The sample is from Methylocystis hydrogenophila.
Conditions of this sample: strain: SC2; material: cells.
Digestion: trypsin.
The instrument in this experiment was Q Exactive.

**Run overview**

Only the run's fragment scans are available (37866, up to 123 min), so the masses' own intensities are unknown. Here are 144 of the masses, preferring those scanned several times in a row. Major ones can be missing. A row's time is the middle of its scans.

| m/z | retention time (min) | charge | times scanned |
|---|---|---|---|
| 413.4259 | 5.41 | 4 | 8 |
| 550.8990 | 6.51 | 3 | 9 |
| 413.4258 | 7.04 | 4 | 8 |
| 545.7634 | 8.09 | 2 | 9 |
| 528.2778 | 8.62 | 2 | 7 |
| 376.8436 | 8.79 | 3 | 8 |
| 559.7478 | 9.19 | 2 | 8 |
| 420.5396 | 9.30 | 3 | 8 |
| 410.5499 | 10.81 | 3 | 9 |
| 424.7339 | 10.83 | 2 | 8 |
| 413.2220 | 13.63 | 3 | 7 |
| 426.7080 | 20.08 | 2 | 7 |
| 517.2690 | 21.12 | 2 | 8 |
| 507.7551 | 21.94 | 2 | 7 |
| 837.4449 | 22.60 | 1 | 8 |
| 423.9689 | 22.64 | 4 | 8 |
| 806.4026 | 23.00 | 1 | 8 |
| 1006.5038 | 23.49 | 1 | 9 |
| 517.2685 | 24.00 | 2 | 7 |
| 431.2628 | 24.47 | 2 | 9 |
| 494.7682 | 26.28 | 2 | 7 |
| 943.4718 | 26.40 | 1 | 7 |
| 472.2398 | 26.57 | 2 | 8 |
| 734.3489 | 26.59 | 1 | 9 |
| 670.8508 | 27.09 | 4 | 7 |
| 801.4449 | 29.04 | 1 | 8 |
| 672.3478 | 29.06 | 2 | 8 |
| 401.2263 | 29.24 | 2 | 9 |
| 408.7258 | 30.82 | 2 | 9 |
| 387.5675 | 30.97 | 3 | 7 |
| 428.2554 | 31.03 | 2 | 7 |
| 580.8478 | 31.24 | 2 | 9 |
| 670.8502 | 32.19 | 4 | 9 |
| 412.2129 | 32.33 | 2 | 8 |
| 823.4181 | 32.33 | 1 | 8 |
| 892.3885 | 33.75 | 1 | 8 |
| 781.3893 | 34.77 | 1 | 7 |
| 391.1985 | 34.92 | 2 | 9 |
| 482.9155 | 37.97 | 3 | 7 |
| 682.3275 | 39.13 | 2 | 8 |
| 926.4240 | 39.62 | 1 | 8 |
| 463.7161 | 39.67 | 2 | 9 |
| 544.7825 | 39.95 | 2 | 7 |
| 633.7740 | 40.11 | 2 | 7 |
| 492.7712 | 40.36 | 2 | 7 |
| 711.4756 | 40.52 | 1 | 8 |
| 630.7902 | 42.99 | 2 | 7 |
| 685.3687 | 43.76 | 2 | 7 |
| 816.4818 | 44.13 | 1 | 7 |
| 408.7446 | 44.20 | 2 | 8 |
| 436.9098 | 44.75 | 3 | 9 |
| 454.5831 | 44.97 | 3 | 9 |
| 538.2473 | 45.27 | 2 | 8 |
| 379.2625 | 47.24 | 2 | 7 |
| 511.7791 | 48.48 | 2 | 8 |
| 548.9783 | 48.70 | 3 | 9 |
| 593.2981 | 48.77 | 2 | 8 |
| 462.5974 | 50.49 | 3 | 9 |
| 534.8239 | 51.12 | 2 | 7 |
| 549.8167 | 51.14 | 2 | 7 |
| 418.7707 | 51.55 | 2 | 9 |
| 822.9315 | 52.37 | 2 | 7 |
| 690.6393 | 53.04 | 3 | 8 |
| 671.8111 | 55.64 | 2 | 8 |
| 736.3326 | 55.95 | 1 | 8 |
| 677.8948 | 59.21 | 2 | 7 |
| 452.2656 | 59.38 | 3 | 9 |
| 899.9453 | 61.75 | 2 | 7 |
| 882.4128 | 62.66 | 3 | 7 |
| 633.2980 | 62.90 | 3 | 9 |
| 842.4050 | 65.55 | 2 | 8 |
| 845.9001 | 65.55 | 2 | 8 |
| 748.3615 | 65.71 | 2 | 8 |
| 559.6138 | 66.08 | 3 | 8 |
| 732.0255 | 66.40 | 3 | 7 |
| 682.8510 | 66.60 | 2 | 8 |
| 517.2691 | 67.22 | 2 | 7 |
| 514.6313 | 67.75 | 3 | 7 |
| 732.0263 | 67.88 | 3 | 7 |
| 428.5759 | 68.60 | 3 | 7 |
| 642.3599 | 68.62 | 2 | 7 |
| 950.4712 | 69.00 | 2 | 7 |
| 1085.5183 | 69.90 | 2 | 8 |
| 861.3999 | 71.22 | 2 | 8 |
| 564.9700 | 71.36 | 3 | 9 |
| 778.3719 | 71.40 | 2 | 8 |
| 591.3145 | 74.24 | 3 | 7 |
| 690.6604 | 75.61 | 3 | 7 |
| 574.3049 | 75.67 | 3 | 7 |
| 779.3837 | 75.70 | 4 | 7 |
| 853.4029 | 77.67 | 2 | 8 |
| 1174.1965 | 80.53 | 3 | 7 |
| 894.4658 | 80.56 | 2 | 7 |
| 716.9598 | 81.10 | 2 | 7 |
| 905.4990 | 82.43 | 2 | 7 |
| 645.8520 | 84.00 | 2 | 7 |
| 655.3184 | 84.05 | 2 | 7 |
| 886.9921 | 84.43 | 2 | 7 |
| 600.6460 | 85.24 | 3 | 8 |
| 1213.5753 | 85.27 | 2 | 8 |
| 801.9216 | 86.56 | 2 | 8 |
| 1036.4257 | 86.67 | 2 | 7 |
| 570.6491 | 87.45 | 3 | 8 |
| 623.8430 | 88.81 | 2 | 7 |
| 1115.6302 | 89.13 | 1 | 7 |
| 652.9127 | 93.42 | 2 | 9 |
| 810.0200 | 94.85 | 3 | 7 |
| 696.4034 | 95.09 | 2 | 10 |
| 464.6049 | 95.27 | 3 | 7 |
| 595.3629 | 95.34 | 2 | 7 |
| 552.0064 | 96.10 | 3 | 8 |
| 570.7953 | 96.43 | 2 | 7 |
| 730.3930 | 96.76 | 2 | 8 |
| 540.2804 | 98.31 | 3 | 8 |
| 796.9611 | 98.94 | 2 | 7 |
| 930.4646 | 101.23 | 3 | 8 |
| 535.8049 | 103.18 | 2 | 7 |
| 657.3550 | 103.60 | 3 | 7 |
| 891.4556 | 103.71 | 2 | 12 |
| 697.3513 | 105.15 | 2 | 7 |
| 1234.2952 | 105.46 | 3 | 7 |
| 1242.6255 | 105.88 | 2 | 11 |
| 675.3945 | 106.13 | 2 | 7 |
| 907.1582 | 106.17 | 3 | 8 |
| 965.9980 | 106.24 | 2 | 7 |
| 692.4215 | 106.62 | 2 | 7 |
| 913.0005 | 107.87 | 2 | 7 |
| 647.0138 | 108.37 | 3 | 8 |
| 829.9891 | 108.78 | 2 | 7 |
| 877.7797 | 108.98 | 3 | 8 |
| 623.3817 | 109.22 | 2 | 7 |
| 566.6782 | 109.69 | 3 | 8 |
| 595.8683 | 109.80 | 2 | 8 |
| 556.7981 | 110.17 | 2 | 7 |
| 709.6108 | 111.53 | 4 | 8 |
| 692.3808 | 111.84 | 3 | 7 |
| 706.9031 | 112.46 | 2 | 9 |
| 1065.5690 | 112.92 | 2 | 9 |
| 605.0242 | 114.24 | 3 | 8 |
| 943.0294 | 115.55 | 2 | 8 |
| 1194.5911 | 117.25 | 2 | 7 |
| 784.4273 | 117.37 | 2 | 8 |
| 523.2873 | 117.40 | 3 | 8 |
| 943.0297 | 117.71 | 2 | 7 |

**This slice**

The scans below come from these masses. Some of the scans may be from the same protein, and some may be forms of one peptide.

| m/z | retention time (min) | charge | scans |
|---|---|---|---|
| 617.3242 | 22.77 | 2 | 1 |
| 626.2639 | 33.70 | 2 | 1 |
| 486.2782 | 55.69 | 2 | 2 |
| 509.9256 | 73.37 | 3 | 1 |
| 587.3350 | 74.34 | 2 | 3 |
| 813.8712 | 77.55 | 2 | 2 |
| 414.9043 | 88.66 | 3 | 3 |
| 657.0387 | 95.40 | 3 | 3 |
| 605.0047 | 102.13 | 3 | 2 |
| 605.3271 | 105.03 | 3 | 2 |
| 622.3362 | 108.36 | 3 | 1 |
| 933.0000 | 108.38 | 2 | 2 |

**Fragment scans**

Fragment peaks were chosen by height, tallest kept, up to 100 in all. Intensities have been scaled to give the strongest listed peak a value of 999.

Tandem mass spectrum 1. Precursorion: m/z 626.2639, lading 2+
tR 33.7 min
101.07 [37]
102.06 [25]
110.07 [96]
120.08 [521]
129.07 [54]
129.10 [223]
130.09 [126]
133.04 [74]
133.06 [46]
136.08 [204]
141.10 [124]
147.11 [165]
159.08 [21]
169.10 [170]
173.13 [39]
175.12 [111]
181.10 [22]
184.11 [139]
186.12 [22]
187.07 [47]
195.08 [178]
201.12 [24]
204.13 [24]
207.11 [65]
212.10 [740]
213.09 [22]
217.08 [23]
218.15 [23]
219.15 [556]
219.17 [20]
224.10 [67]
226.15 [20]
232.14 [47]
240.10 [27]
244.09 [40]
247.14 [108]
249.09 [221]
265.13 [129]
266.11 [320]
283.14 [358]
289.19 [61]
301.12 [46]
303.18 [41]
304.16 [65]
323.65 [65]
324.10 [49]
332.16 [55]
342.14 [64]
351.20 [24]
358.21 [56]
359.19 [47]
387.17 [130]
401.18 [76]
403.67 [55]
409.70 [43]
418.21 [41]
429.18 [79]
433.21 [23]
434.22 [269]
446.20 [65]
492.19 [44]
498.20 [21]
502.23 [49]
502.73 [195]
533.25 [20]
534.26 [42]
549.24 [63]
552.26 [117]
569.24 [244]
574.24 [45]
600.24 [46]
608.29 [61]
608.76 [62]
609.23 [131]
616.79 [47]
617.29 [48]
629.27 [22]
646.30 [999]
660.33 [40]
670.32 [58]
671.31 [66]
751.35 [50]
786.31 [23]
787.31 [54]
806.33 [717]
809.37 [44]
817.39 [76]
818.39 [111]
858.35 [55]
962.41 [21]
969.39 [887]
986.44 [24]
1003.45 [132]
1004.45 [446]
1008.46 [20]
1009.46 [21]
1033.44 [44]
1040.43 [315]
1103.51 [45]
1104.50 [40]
Ions assigned: {"internal AG-28": 101.07, "internal AG": 129.07, "imm. C(cam)": 133.04, "imm. Y": 136.08, "internal PA-28": 141.10, "internal PA": 169.10, "y1": 175.12, "a2": 184.11, "b2-17": 195.08, "b2": 212.10, "internal PD": 213.09, "y2": 232.14, "b3-18": 265.13, "b3-17": 266.11, "b3": 283.14, "y3": 303.18, "y6^2": 323.65, "internal YC[+57.0215]": 324.10, "internal PAY": 332.16, "y7^2": 403.67, "a4": 418.21, "b4-17": 429.18, "y4": 434.22, "b4": 446.20, "internal PAYC[+57.0215]": 492.19, "y5": 549.24, "y10^2": 569.24, "y6-17": 629.27, "y6": 646.30, "y7": 806.33, "y8": 969.39, "y9": 1040.43}
First choice: NPAYC[+57.0215]PDMAGR
Chance of being right: 99%

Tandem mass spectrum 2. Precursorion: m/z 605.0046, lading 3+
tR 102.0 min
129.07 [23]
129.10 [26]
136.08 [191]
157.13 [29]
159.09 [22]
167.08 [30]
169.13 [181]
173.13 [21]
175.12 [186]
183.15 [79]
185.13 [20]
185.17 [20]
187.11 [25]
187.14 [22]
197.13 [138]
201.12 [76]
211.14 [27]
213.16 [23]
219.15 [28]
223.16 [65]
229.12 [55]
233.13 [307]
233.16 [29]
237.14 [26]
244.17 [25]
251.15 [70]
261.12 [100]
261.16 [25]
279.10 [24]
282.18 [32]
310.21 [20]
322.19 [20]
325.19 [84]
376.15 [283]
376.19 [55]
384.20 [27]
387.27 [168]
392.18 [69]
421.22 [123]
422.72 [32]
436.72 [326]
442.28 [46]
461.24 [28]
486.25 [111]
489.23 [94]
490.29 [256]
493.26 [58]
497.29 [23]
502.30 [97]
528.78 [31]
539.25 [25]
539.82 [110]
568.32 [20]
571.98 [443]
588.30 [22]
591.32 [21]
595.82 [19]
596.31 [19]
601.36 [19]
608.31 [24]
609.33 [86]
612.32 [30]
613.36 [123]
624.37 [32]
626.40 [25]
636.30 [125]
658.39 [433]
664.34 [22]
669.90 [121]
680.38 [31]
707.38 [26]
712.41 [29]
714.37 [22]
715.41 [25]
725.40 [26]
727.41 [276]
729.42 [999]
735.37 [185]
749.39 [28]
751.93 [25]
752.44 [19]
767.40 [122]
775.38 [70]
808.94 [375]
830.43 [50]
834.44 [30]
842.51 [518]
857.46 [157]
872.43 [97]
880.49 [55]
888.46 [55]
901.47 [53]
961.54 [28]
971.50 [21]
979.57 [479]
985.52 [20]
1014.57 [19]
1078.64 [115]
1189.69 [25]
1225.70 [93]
Ions assigned: {"internal AG": 129.07, "imm. Y": 136.08, "internal IA-28": 157.13, "a2": 169.13, "y1": 175.12, "internal IA": 185.13, "internal IV-28": 185.17, "b2": 197.13, "internal DI-28": 201.12, "internal IV": 213.16, "internal HI-28": 223.16, "internal DI": 229.12, "internal VH": 237.14, "internal HI": 251.15, "internal HIA": 322.19, "internal FDI": 376.19, "y3": 387.27, "internal DIY": 392.18, "b8^2": 486.25, "y9^2": 490.29, "y4": 502.30, "internal FDIY": 539.25, "y10^2": 539.82, "y15^3": 571.98, "y5": 601.36, "y6": 658.39, "a6": 707.38, "y7-17": 712.41, "y7": 729.42, "b6": 735.37, "y14^2": 808.94, "b7": 834.44, "y8": 842.51, "y15^2": 857.46, "b8": 971.50, "y9": 979.57, "y10": 1078.64}
First choice: VPFDIYVHIAGVDIVR
Chance of being right: 99%

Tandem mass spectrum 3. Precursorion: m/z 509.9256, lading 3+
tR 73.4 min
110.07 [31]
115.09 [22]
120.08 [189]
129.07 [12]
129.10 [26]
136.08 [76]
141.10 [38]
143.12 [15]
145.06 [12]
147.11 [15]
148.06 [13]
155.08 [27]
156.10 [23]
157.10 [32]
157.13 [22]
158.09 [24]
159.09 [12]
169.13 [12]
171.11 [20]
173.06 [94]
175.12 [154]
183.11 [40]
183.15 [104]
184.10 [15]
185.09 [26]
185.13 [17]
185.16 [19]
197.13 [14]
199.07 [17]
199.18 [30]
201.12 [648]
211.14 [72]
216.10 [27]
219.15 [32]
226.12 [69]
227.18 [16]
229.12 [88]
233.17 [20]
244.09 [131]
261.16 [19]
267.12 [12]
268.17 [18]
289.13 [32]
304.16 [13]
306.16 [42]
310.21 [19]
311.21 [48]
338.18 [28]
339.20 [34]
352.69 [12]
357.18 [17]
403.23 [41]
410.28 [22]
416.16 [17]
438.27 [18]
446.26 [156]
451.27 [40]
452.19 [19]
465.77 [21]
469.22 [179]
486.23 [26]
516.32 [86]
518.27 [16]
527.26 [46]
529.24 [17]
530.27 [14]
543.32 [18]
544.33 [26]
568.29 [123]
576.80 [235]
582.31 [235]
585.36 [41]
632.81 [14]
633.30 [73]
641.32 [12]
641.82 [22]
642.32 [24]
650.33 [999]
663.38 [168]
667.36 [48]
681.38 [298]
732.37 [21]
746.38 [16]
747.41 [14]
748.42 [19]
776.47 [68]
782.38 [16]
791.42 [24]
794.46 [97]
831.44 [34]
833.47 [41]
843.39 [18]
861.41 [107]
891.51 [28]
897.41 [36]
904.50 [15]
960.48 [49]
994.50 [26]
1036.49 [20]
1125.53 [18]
Ions assigned: {"imm. F": 120.08, "imm. Y": 136.08, "y1-17": 158.09, "y1": 175.12, "a2": 201.12, "b2": 229.12, "internal LF-28": 233.17, "internal LF": 261.16, "y2-17": 289.13, "y2": 306.16, "y3-17": 452.19, "y3": 469.22, "internal VRDD": 486.23, "internal FVRD": 518.27, "y8^2": 527.26, "y4": 568.29, "y9^2": 576.80, "y10-18^2": 641.32, "y10-17^2": 641.82, "y10-17^2 iso1": 642.32, "y10^2": 650.33, "y5": 667.36, "b6": 746.38, "y6": 782.38, "b7-18": 843.39, "b7": 861.41, "y7": 897.41, "b8": 960.48, "y8-17": 1036.49}
First choice: DLFVRDDVVYMR
Chance of being right: 99%

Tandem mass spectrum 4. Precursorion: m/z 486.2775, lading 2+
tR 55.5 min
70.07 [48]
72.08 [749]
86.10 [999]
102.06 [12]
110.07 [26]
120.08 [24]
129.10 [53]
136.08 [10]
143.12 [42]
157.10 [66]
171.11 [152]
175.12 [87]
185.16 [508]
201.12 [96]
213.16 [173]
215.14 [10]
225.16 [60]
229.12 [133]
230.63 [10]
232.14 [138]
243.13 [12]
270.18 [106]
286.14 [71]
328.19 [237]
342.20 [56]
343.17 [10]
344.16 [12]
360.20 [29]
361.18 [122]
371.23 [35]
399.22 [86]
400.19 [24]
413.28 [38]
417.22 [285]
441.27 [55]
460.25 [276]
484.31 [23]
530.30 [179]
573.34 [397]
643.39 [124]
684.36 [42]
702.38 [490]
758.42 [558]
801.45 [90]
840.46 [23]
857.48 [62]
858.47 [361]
Ions assigned: {"imm. V": 72.08, "imm. L/I": 86.10, "imm. E": 102.06, "internal GV-28": 129.10, "a2": 143.12, "internal GV": 157.10, "b2": 171.11, "y1": 175.12, "internal LV-28": 185.16, "internal VE-28": 201.12, "internal LV": 213.16, "internal EL-28": 215.14, "internal VE": 229.12, "y4^2": 230.63, "y2": 232.14, "internal EL": 243.13, "b3": 270.18, "internal GVE": 286.14, "internal VEL": 342.20, "y3-18": 343.17, "y3-17": 344.16, "y3": 361.18, "a4": 371.23, "b4": 399.22, "internal VELV": 441.27, "y4": 460.25, "y5": 573.34, "y6-18": 684.36, "y6": 702.38, "y7": 801.45, "y8-18": 840.46, "y8": 858.47}
First choice: LGVELVEGR
Chance of being right: 99%

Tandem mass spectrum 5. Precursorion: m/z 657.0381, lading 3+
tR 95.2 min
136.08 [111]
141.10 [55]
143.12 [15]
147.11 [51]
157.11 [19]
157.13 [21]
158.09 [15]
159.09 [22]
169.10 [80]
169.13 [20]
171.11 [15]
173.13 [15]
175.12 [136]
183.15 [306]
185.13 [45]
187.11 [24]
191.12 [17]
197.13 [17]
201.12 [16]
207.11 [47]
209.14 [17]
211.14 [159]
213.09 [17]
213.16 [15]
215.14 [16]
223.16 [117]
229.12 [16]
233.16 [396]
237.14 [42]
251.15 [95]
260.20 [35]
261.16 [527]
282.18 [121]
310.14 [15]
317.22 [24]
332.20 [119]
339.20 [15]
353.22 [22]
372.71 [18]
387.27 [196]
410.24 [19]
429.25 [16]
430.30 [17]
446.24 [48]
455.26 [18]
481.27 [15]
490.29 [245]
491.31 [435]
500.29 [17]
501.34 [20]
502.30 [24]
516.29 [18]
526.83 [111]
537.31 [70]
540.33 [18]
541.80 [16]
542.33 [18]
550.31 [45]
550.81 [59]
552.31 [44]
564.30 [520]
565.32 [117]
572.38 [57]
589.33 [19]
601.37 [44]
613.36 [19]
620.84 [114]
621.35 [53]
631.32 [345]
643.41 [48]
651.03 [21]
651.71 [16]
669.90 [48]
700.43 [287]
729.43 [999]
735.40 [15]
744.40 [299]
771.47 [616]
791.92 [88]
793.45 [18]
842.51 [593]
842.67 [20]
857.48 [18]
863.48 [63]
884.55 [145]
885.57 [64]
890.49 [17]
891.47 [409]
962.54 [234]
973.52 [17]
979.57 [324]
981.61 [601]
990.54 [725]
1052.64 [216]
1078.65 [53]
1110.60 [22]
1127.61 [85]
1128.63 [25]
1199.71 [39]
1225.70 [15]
Compared with scan 2, this peptide measures about 156.10 Da heavier. The peaks in common include scan 2's y4, y5, y7, y8, y9, y9^2, y10 and y15^2. Shifted by that mass, divided by the ion's charge: scan 2's b6 to 891.47 (b7 here), b7 to 990.54 (b8 here), b8 to 1127.61 (b9 here), b8^2 to 564.30 (b9^2 here).
Ions assigned: {"imm. Y": 136.08, "y1-18": 157.11, "internal IA-28": 157.13, "y1-17": 158.09, "internal VP-28": 169.13, "y1": 175.12, "internal IA": 185.13, "internal VP": 197.13, "internal DI-28": 201.12, "internal VH-28": 209.14, "internal IV": 213.16, "internal HI-28": 223.16, "internal DI": 229.12, "internal VH": 237.14, "internal HI": 251.15, "y3": 387.27, "b7^2": 446.24, "y9-18^2": 481.27, "y9^2": 490.29, "b4": 500.29, "y4": 502.30, "b9^2": 564.30, "y5": 601.37, "b10^2": 620.84, "y11^2": 621.35, "precursor-18^3": 651.03, "y7": 729.43, "y13^2": 735.40, "b14^2": 791.92, "y8": 842.51, "y15^2": 857.48, "a7": 863.48, "b7": 891.47, "y9-17": 962.54, "b8-17": 973.52, "y9": 979.57, "b8": 990.54, "y10": 1078.65, "b9": 1127.61}
First choice: RVPFDIYVHIAGVDIVR
Chance of being right: 99%

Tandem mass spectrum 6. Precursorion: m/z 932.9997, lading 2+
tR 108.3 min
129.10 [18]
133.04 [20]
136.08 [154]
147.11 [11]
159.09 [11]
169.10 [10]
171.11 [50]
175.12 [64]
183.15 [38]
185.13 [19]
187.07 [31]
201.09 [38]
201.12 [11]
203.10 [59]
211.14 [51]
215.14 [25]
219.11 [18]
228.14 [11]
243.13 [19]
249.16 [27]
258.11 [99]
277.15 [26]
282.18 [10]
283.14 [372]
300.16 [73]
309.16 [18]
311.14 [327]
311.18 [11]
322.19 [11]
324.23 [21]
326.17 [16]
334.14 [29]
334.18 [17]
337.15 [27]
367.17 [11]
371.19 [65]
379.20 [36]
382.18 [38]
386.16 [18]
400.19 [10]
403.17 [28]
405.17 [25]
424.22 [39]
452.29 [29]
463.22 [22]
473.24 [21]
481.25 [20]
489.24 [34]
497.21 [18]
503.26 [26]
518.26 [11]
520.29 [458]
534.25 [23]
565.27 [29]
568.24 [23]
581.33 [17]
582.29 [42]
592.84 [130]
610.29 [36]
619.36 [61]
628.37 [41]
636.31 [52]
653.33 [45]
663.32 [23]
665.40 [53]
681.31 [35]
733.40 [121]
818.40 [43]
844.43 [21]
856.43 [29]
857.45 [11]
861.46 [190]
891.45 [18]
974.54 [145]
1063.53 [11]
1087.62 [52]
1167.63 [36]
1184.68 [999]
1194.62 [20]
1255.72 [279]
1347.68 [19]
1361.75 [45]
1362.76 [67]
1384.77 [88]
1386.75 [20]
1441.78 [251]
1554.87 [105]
Ions assigned: {"imm. Y": 136.08, "internal AP": 169.10, "internal LG": 171.11, "y1": 175.12, "internal PL-28": 183.15, "internal GE": 187.07, "internal EA": 201.09, "internal PL": 211.14, "internal YL-28": 249.16, "internal GEA": 258.11, "internal YL": 277.15, "internal APL": 282.18, "a2": 283.14, "internal LGE": 300.16, "b2": 311.14, "y2": 322.19, "internal PLL": 324.23, "internal YLG": 334.18, "internal LGEA": 371.19, "b3": 424.22, "internal PLLQ": 452.29, "internal YLGE": 463.22, "b4": 481.25, "y4-17": 503.26, "y4": 520.29, "a5": 582.29, "y10^2": 592.84, "b5": 610.29, "y5": 619.36, "y11^2": 628.37, "b6-18": 663.32, "internal PLLQNV": 665.40, "y6": 733.40, "y7-17": 844.43, "y7": 861.46, "y8": 974.54, "y9": 1087.62, "y10": 1184.68, "y11": 1255.72, "y12": 1384.77, "y13": 1441.78, "y14": 1554.87}
First choice: FYLGEAPLLQNVPTFR
Chance of being right: 99%

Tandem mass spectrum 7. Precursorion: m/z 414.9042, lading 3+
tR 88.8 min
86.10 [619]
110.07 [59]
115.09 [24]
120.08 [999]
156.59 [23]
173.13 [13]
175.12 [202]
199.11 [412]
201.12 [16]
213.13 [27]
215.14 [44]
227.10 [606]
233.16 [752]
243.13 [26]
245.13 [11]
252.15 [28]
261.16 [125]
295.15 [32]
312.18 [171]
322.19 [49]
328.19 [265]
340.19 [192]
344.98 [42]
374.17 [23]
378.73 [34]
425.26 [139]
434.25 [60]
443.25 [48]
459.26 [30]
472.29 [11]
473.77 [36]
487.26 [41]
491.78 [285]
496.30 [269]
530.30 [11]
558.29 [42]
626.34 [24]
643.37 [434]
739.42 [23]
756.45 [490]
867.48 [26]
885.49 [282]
Ions assigned: {"imm. L/I": 86.10, "imm. H": 110.07, "imm. F": 120.08, "y2^2": 156.59, "y1": 175.12, "internal PE-28": 199.11, "y3^2": 213.13, "internal EL-28": 215.14, "internal PE": 227.10, "a2": 233.16, "internal EL": 243.13, "internal FP": 245.13, "b2": 261.16, "y2-17": 295.15, "y2": 312.18, "y5^2": 322.19, "y8^3": 328.19, "internal PEL": 340.19, "internal FPE": 374.17, "y6^2": 378.73, "y3": 425.26, "y7-18^2": 434.25, "y7^2": 443.25, "a4": 459.26, "b4": 487.26, "y8^2": 491.78, "y4": 496.30, "internal PELFA": 558.29, "y5-17": 626.34, "y5": 643.37, "y6-17": 739.42, "y6": 756.45, "y7-18": 867.48, "y7": 885.49}
First choice: LFPELFALHR
Chance of being right: 99%

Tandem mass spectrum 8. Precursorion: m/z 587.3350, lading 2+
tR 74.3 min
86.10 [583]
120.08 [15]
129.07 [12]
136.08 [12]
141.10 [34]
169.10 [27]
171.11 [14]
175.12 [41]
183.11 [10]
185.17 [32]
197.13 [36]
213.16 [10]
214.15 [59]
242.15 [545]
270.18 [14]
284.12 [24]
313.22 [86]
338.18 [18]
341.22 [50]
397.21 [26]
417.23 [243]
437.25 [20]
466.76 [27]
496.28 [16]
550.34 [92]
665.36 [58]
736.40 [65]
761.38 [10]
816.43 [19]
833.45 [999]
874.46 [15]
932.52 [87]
Ions assigned: {"imm. L/I": 86.10, "b2": 129.07, "imm. Y": 136.08, "internal PA-28": 141.10, "internal PA": 169.10, "internal GI": 171.11, "y1": 175.12, "internal IV-28": 185.17, "internal VP": 197.13, "internal IV": 213.16, "a3": 214.15, "b3": 242.15, "internal GIV": 270.18, "internal PAD": 284.12, "a4": 313.22, "y2": 338.18, "b4": 341.22, "internal PADI": 397.21, "y7^2": 417.23, "y3": 437.25, "y8^2": 466.76, "internal PADIV": 496.28, "y4": 550.34, "y5": 665.36, "y6": 736.40, "y7-17": 816.43, "y7": 833.45, "y8": 932.52}
First choice: AGIVPADIVYR
Chance of being right: 99%

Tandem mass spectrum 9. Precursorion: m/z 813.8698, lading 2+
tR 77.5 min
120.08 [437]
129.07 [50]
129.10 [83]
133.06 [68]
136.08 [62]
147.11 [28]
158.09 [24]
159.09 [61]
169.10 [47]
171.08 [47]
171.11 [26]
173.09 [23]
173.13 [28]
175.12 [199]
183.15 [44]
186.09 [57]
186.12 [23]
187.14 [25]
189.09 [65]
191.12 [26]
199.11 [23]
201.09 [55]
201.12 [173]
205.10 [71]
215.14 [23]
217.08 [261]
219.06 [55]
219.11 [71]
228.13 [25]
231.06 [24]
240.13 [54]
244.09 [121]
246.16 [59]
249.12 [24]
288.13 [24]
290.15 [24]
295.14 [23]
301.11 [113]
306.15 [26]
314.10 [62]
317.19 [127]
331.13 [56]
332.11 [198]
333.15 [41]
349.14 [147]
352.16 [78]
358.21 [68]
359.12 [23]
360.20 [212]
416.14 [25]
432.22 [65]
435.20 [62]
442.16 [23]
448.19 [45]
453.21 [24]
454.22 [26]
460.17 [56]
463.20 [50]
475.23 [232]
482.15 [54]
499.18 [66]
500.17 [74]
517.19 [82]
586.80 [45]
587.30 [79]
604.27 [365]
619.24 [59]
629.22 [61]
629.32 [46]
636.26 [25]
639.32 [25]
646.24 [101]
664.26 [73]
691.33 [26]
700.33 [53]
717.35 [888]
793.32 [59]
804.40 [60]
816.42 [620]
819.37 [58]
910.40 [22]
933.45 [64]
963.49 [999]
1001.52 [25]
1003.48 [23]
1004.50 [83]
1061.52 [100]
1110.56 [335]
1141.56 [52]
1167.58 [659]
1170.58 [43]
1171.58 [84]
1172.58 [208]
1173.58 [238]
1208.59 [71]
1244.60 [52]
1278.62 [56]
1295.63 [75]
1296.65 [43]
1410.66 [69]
Ions assigned: {"imm. F": 120.08, "y1-17": 158.09, "y1": 175.12, "internal QG": 186.09, "a2": 189.09, "internal GF": 205.10, "b2": 217.08, "internal DD": 231.06, "internal DQ": 244.09, "y2": 246.16, "internal FF": 295.14, "internal DQG": 301.11, "b3-18": 314.10, "b3": 332.11, "internal QGF": 333.15, "internal GFF": 352.16, "internal DDQ": 359.12, "y3": 360.20, "internal DDQG": 416.14, "b4-18": 442.16, "internal DQGF": 448.19, "b4": 460.17, "y4": 475.23, "b5-18": 499.18, "b5-17": 500.17, "b5": 517.19, "y5": 604.27, "a6": 636.26, "y11-18^2": 639.32, "b6-18": 646.24, "b6": 664.26, "y6-17": 700.33, "y6": 717.35, "b7-18": 793.32, "y7": 816.42, "b8": 910.40, "y8": 963.49, "y9": 1110.56, "y10": 1167.58, "y11-17": 1278.62, "y11": 1295.63, "y12": 1410.66}
First choice: TDDQGFFVLEDNAR
Chance of being right: 99%

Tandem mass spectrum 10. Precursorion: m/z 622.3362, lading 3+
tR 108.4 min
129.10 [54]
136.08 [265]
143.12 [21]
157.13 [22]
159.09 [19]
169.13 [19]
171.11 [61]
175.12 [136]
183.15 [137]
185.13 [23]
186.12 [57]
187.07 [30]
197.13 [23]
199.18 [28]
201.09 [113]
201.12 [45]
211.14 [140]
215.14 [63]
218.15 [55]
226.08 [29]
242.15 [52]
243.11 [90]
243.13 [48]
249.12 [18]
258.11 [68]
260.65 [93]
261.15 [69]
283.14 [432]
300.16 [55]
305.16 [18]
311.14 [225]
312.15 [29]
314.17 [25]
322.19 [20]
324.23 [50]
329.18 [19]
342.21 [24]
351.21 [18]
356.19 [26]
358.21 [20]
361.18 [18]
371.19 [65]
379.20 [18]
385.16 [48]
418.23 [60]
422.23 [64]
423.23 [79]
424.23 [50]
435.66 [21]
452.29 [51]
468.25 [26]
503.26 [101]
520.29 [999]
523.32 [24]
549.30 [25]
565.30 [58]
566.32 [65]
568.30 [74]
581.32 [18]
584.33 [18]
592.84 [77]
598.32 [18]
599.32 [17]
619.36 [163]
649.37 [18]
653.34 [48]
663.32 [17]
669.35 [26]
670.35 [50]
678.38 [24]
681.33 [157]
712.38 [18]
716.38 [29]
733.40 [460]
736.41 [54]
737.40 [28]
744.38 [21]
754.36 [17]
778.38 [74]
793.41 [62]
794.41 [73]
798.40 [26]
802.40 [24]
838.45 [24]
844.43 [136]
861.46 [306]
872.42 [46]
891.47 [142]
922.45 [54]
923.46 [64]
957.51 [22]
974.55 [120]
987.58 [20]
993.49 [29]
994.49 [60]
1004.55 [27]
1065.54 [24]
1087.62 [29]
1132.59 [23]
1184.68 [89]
Same neutral mass as scan 6, at another charge and at about the same time. Recurring here: scan 6's y4, y5, y6, y7, y8, y9, y10 and y10^2.
Ions assigned: {"imm. Y": 136.08, "internal LG-28": 143.12, "internal VP-28": 169.13, "internal LG": 171.11, "y1": 175.12, "internal PL-28": 183.15, "internal GE": 187.07, "internal VP": 197.13, "internal EA": 201.09, "internal PL": 211.14, "internal LQ": 242.15, "internal QN": 243.11, "internal TF": 249.12, "internal GEA": 258.11, "y4^2": 260.65, "a2": 283.14, "internal LGE": 300.16, "y2-17": 305.16, "b2": 311.14, "y2": 322.19, "internal PLL": 324.23, "internal LGEA": 371.19, "y7-18^2": 422.23, "y3": 423.23, "b3": 424.23, "internal PLLQ": 452.29, "y4-17": 503.26, "y4": 520.29, "y10-17^2": 584.33, "y10^2": 592.84, "y5": 619.36, "b6-18": 663.32, "b6": 681.33, "y6-17": 716.38, "y6": 733.40, "b7": 778.38, "y7-17": 844.43, "y7": 861.46, "b8": 891.47, "y8-17": 957.51, "y8": 974.55, "b9": 1004.55, "y9": 1087.62, "b10": 1132.59, "y10": 1184.68}
First choice: FYLGEAPLLQNVPTFR
Chance of being right: 99%
Probably mixed in: VQGAELAEAAEDLFAEAK (3+), giving y2 218.15, b4 356.19, y4 418.23, y5 565.30, b6 598.32, b7 669.35, y7 793.41, b8 798.40, y8 922.45, y9 993.49

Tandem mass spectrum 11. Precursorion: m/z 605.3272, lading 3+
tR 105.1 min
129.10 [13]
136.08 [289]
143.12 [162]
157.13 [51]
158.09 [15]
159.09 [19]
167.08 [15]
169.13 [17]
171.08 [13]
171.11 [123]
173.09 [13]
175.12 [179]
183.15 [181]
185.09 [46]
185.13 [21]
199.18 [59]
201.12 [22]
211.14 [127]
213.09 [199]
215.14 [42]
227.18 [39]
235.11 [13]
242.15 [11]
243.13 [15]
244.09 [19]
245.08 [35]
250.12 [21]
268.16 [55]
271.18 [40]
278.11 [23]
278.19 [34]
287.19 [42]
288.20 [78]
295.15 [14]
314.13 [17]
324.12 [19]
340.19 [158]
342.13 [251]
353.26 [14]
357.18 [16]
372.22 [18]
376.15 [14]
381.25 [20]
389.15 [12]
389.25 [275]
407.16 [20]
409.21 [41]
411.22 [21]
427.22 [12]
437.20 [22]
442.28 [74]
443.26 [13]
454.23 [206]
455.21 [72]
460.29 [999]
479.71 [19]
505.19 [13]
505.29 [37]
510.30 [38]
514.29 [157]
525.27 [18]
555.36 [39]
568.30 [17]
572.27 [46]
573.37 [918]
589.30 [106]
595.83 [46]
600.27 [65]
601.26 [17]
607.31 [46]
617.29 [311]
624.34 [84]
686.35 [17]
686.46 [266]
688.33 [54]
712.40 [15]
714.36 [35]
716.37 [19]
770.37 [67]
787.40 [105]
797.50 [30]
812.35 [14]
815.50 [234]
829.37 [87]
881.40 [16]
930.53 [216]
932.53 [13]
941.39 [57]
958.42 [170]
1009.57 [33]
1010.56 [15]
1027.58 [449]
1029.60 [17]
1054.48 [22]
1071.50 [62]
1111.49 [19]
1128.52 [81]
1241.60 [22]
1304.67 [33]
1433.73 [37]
Ions assigned: {"imm. Y": 136.08, "a2": 143.12, "internal LA-28": 157.13, "y1-17": 158.09, "b2": 171.11, "internal AT": 173.09, "y1": 175.12, "internal PI-28": 183.15, "internal PD-28": 185.09, "internal LA": 185.13, "internal LL-28": 199.18, "internal PI": 211.14, "internal PD": 213.09, "internal TL": 215.14, "internal LL": 227.18, "internal IE": 243.13, "internal EN": 244.09, "internal DE": 245.08, "internal NY-28": 250.12, "b3": 268.16, "y2-17": 271.18, "internal NY": 278.11, "y5-18^2": 278.19, "y5^2": 287.19, "y2": 288.20, "internal PDE-18": 324.12, "internal PIE": 340.19, "internal PDE": 342.13, "a4": 353.26, "internal IEN": 357.18, "y3-17": 372.22, "internal YPD": 376.15, "b4": 381.25, "internal ENY-18": 389.15, "y3": 389.25, "internal ENY": 407.16, "internal APIE": 411.22, "y4-18": 442.28, "y4-17": 443.26, "internal PIEN": 454.23, "internal PDEL": 455.21, "y4": 460.29, "internal YPDE": 505.19, "y9-18^2": 505.29, "b5": 510.30, "y9^2": 514.29, "y5-18": 555.36, "internal PDELL": 568.30, "y5": 573.37, "y10^2": 595.83, "b6-17": 607.31, "internal PIENY": 617.29, "b6": 624.34, "y6": 686.46, "b7-17": 770.37, "b7": 787.40, "y7-18": 797.50, "y7": 815.50, "y8": 930.53, "y9-18": 1009.57, "y9-17": 1010.56, "y9": 1027.58, "b10-17": 1111.49, "b10": 1128.52, "b11": 1241.60, "y11": 1304.67, "y12": 1433.73}
First choice: VAPIENYPDELLATLR
Chance of being right: 99%

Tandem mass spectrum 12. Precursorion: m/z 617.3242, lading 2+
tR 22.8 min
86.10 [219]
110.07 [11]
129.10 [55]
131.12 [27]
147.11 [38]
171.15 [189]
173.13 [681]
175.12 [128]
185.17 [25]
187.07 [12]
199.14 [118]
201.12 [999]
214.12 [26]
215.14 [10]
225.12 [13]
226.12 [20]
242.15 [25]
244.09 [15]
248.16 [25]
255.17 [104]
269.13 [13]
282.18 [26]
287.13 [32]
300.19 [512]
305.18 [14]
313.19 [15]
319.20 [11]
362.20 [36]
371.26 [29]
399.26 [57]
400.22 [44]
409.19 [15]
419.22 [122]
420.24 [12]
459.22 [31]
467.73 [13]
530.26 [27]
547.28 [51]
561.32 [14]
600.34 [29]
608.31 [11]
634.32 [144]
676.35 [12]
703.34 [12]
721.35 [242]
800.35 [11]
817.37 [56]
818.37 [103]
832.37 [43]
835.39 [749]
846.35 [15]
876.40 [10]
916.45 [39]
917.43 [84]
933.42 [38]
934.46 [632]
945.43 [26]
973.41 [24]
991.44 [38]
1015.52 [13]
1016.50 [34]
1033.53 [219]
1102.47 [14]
Ions assigned: {"imm. L/I": 86.10, "y1-18": 129.10, "y1": 147.11, "internal VV-28": 171.15, "a2": 173.13, "internal VV": 199.14, "b2": 201.12, "internal VN": 214.12, "y2": 248.16, "b3-18": 282.18, "b3": 300.19, "y3": 305.18, "internal VVN": 313.19, "y4": 362.20, "a4": 371.26, "b4": 399.26, "y9-18^2": 409.19, "y5": 419.22, "y10-17^2": 459.22, "y10^2": 467.73, "y6-17": 530.26, "y6": 547.28, "b6": 600.34, "y7": 634.32, "y8-18": 703.34, "y8": 721.35, "y9-18": 817.37, "y9-17": 818.37, "y9": 835.39, "y10-18": 916.45, "y10-17": 917.43, "y10": 934.46, "y11-18": 1015.52, "y11-17": 1016.50, "y11": 1033.53}
First choice: SLVVNSSQGGGTK
Chance of being right: 99%

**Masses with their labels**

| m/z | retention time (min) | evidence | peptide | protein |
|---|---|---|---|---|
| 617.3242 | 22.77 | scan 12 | SLVVNSSQGGGTK | Circularly permuted type 2 ATP-grasp protein (A0ABX6EI33) |
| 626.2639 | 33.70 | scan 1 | NPAYC[+57.0215]PDMAGR | Circularly permuted type 2 ATP-grasp protein (A0ABX6EI33) |
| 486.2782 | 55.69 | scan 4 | LGVELVEGR | Circularly permuted type 2 ATP-grasp protein (A0ABX6EI33) |
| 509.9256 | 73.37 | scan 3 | DLFVRDDVVYMR | Circularly permuted type 2 ATP-grasp protein (A0ABX6EI33) |
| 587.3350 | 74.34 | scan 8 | AGIVPADIVYR | Circularly permuted type 2 ATP-grasp protein (A0ABX6EI33) |
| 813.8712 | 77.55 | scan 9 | TDDQGFFVLEDNAR | Circularly permuted type 2 ATP-grasp protein (A0ABX6EI33) |
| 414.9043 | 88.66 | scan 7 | LFPELFALHR | Circularly permuted type 2 ATP-grasp protein (A0ABX6EI33) |
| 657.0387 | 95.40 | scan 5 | RVPFDIYVHIAGVDIVR | Circularly permuted type 2 ATP-grasp protein (A0ABX6EI33) |
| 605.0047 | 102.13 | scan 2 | VPFDIYVHIAGVDIVR | Circularly permuted type 2 ATP-grasp protein (A0ABX6EI33) |
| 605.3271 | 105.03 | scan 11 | VAPIENYPDELLATLR | Circularly permuted type 2 ATP-grasp protein (A0ABX6EI33) |
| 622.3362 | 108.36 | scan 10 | FYLGEAPLLQNVPTFR | Circularly permuted type 2 ATP-grasp protein (A0ABX6EI33) |
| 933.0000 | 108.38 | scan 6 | FYLGEAPLLQNVPTFR | Circularly permuted type 2 ATP-grasp protein (A0ABX6EI33) |

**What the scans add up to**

- Scans 1, 2, 3, 4, 5, 6, 7, 8, 9, 10, 11 and 12: 11 peptides of Circularly permuted type 2 ATP-grasp protein (F7D13_05980, A0ABX6EI33, Methylocystis rosea). These scans cover residues 112-164, 182-207, 242-262, 333-348 and 456-468 of its 486 residues.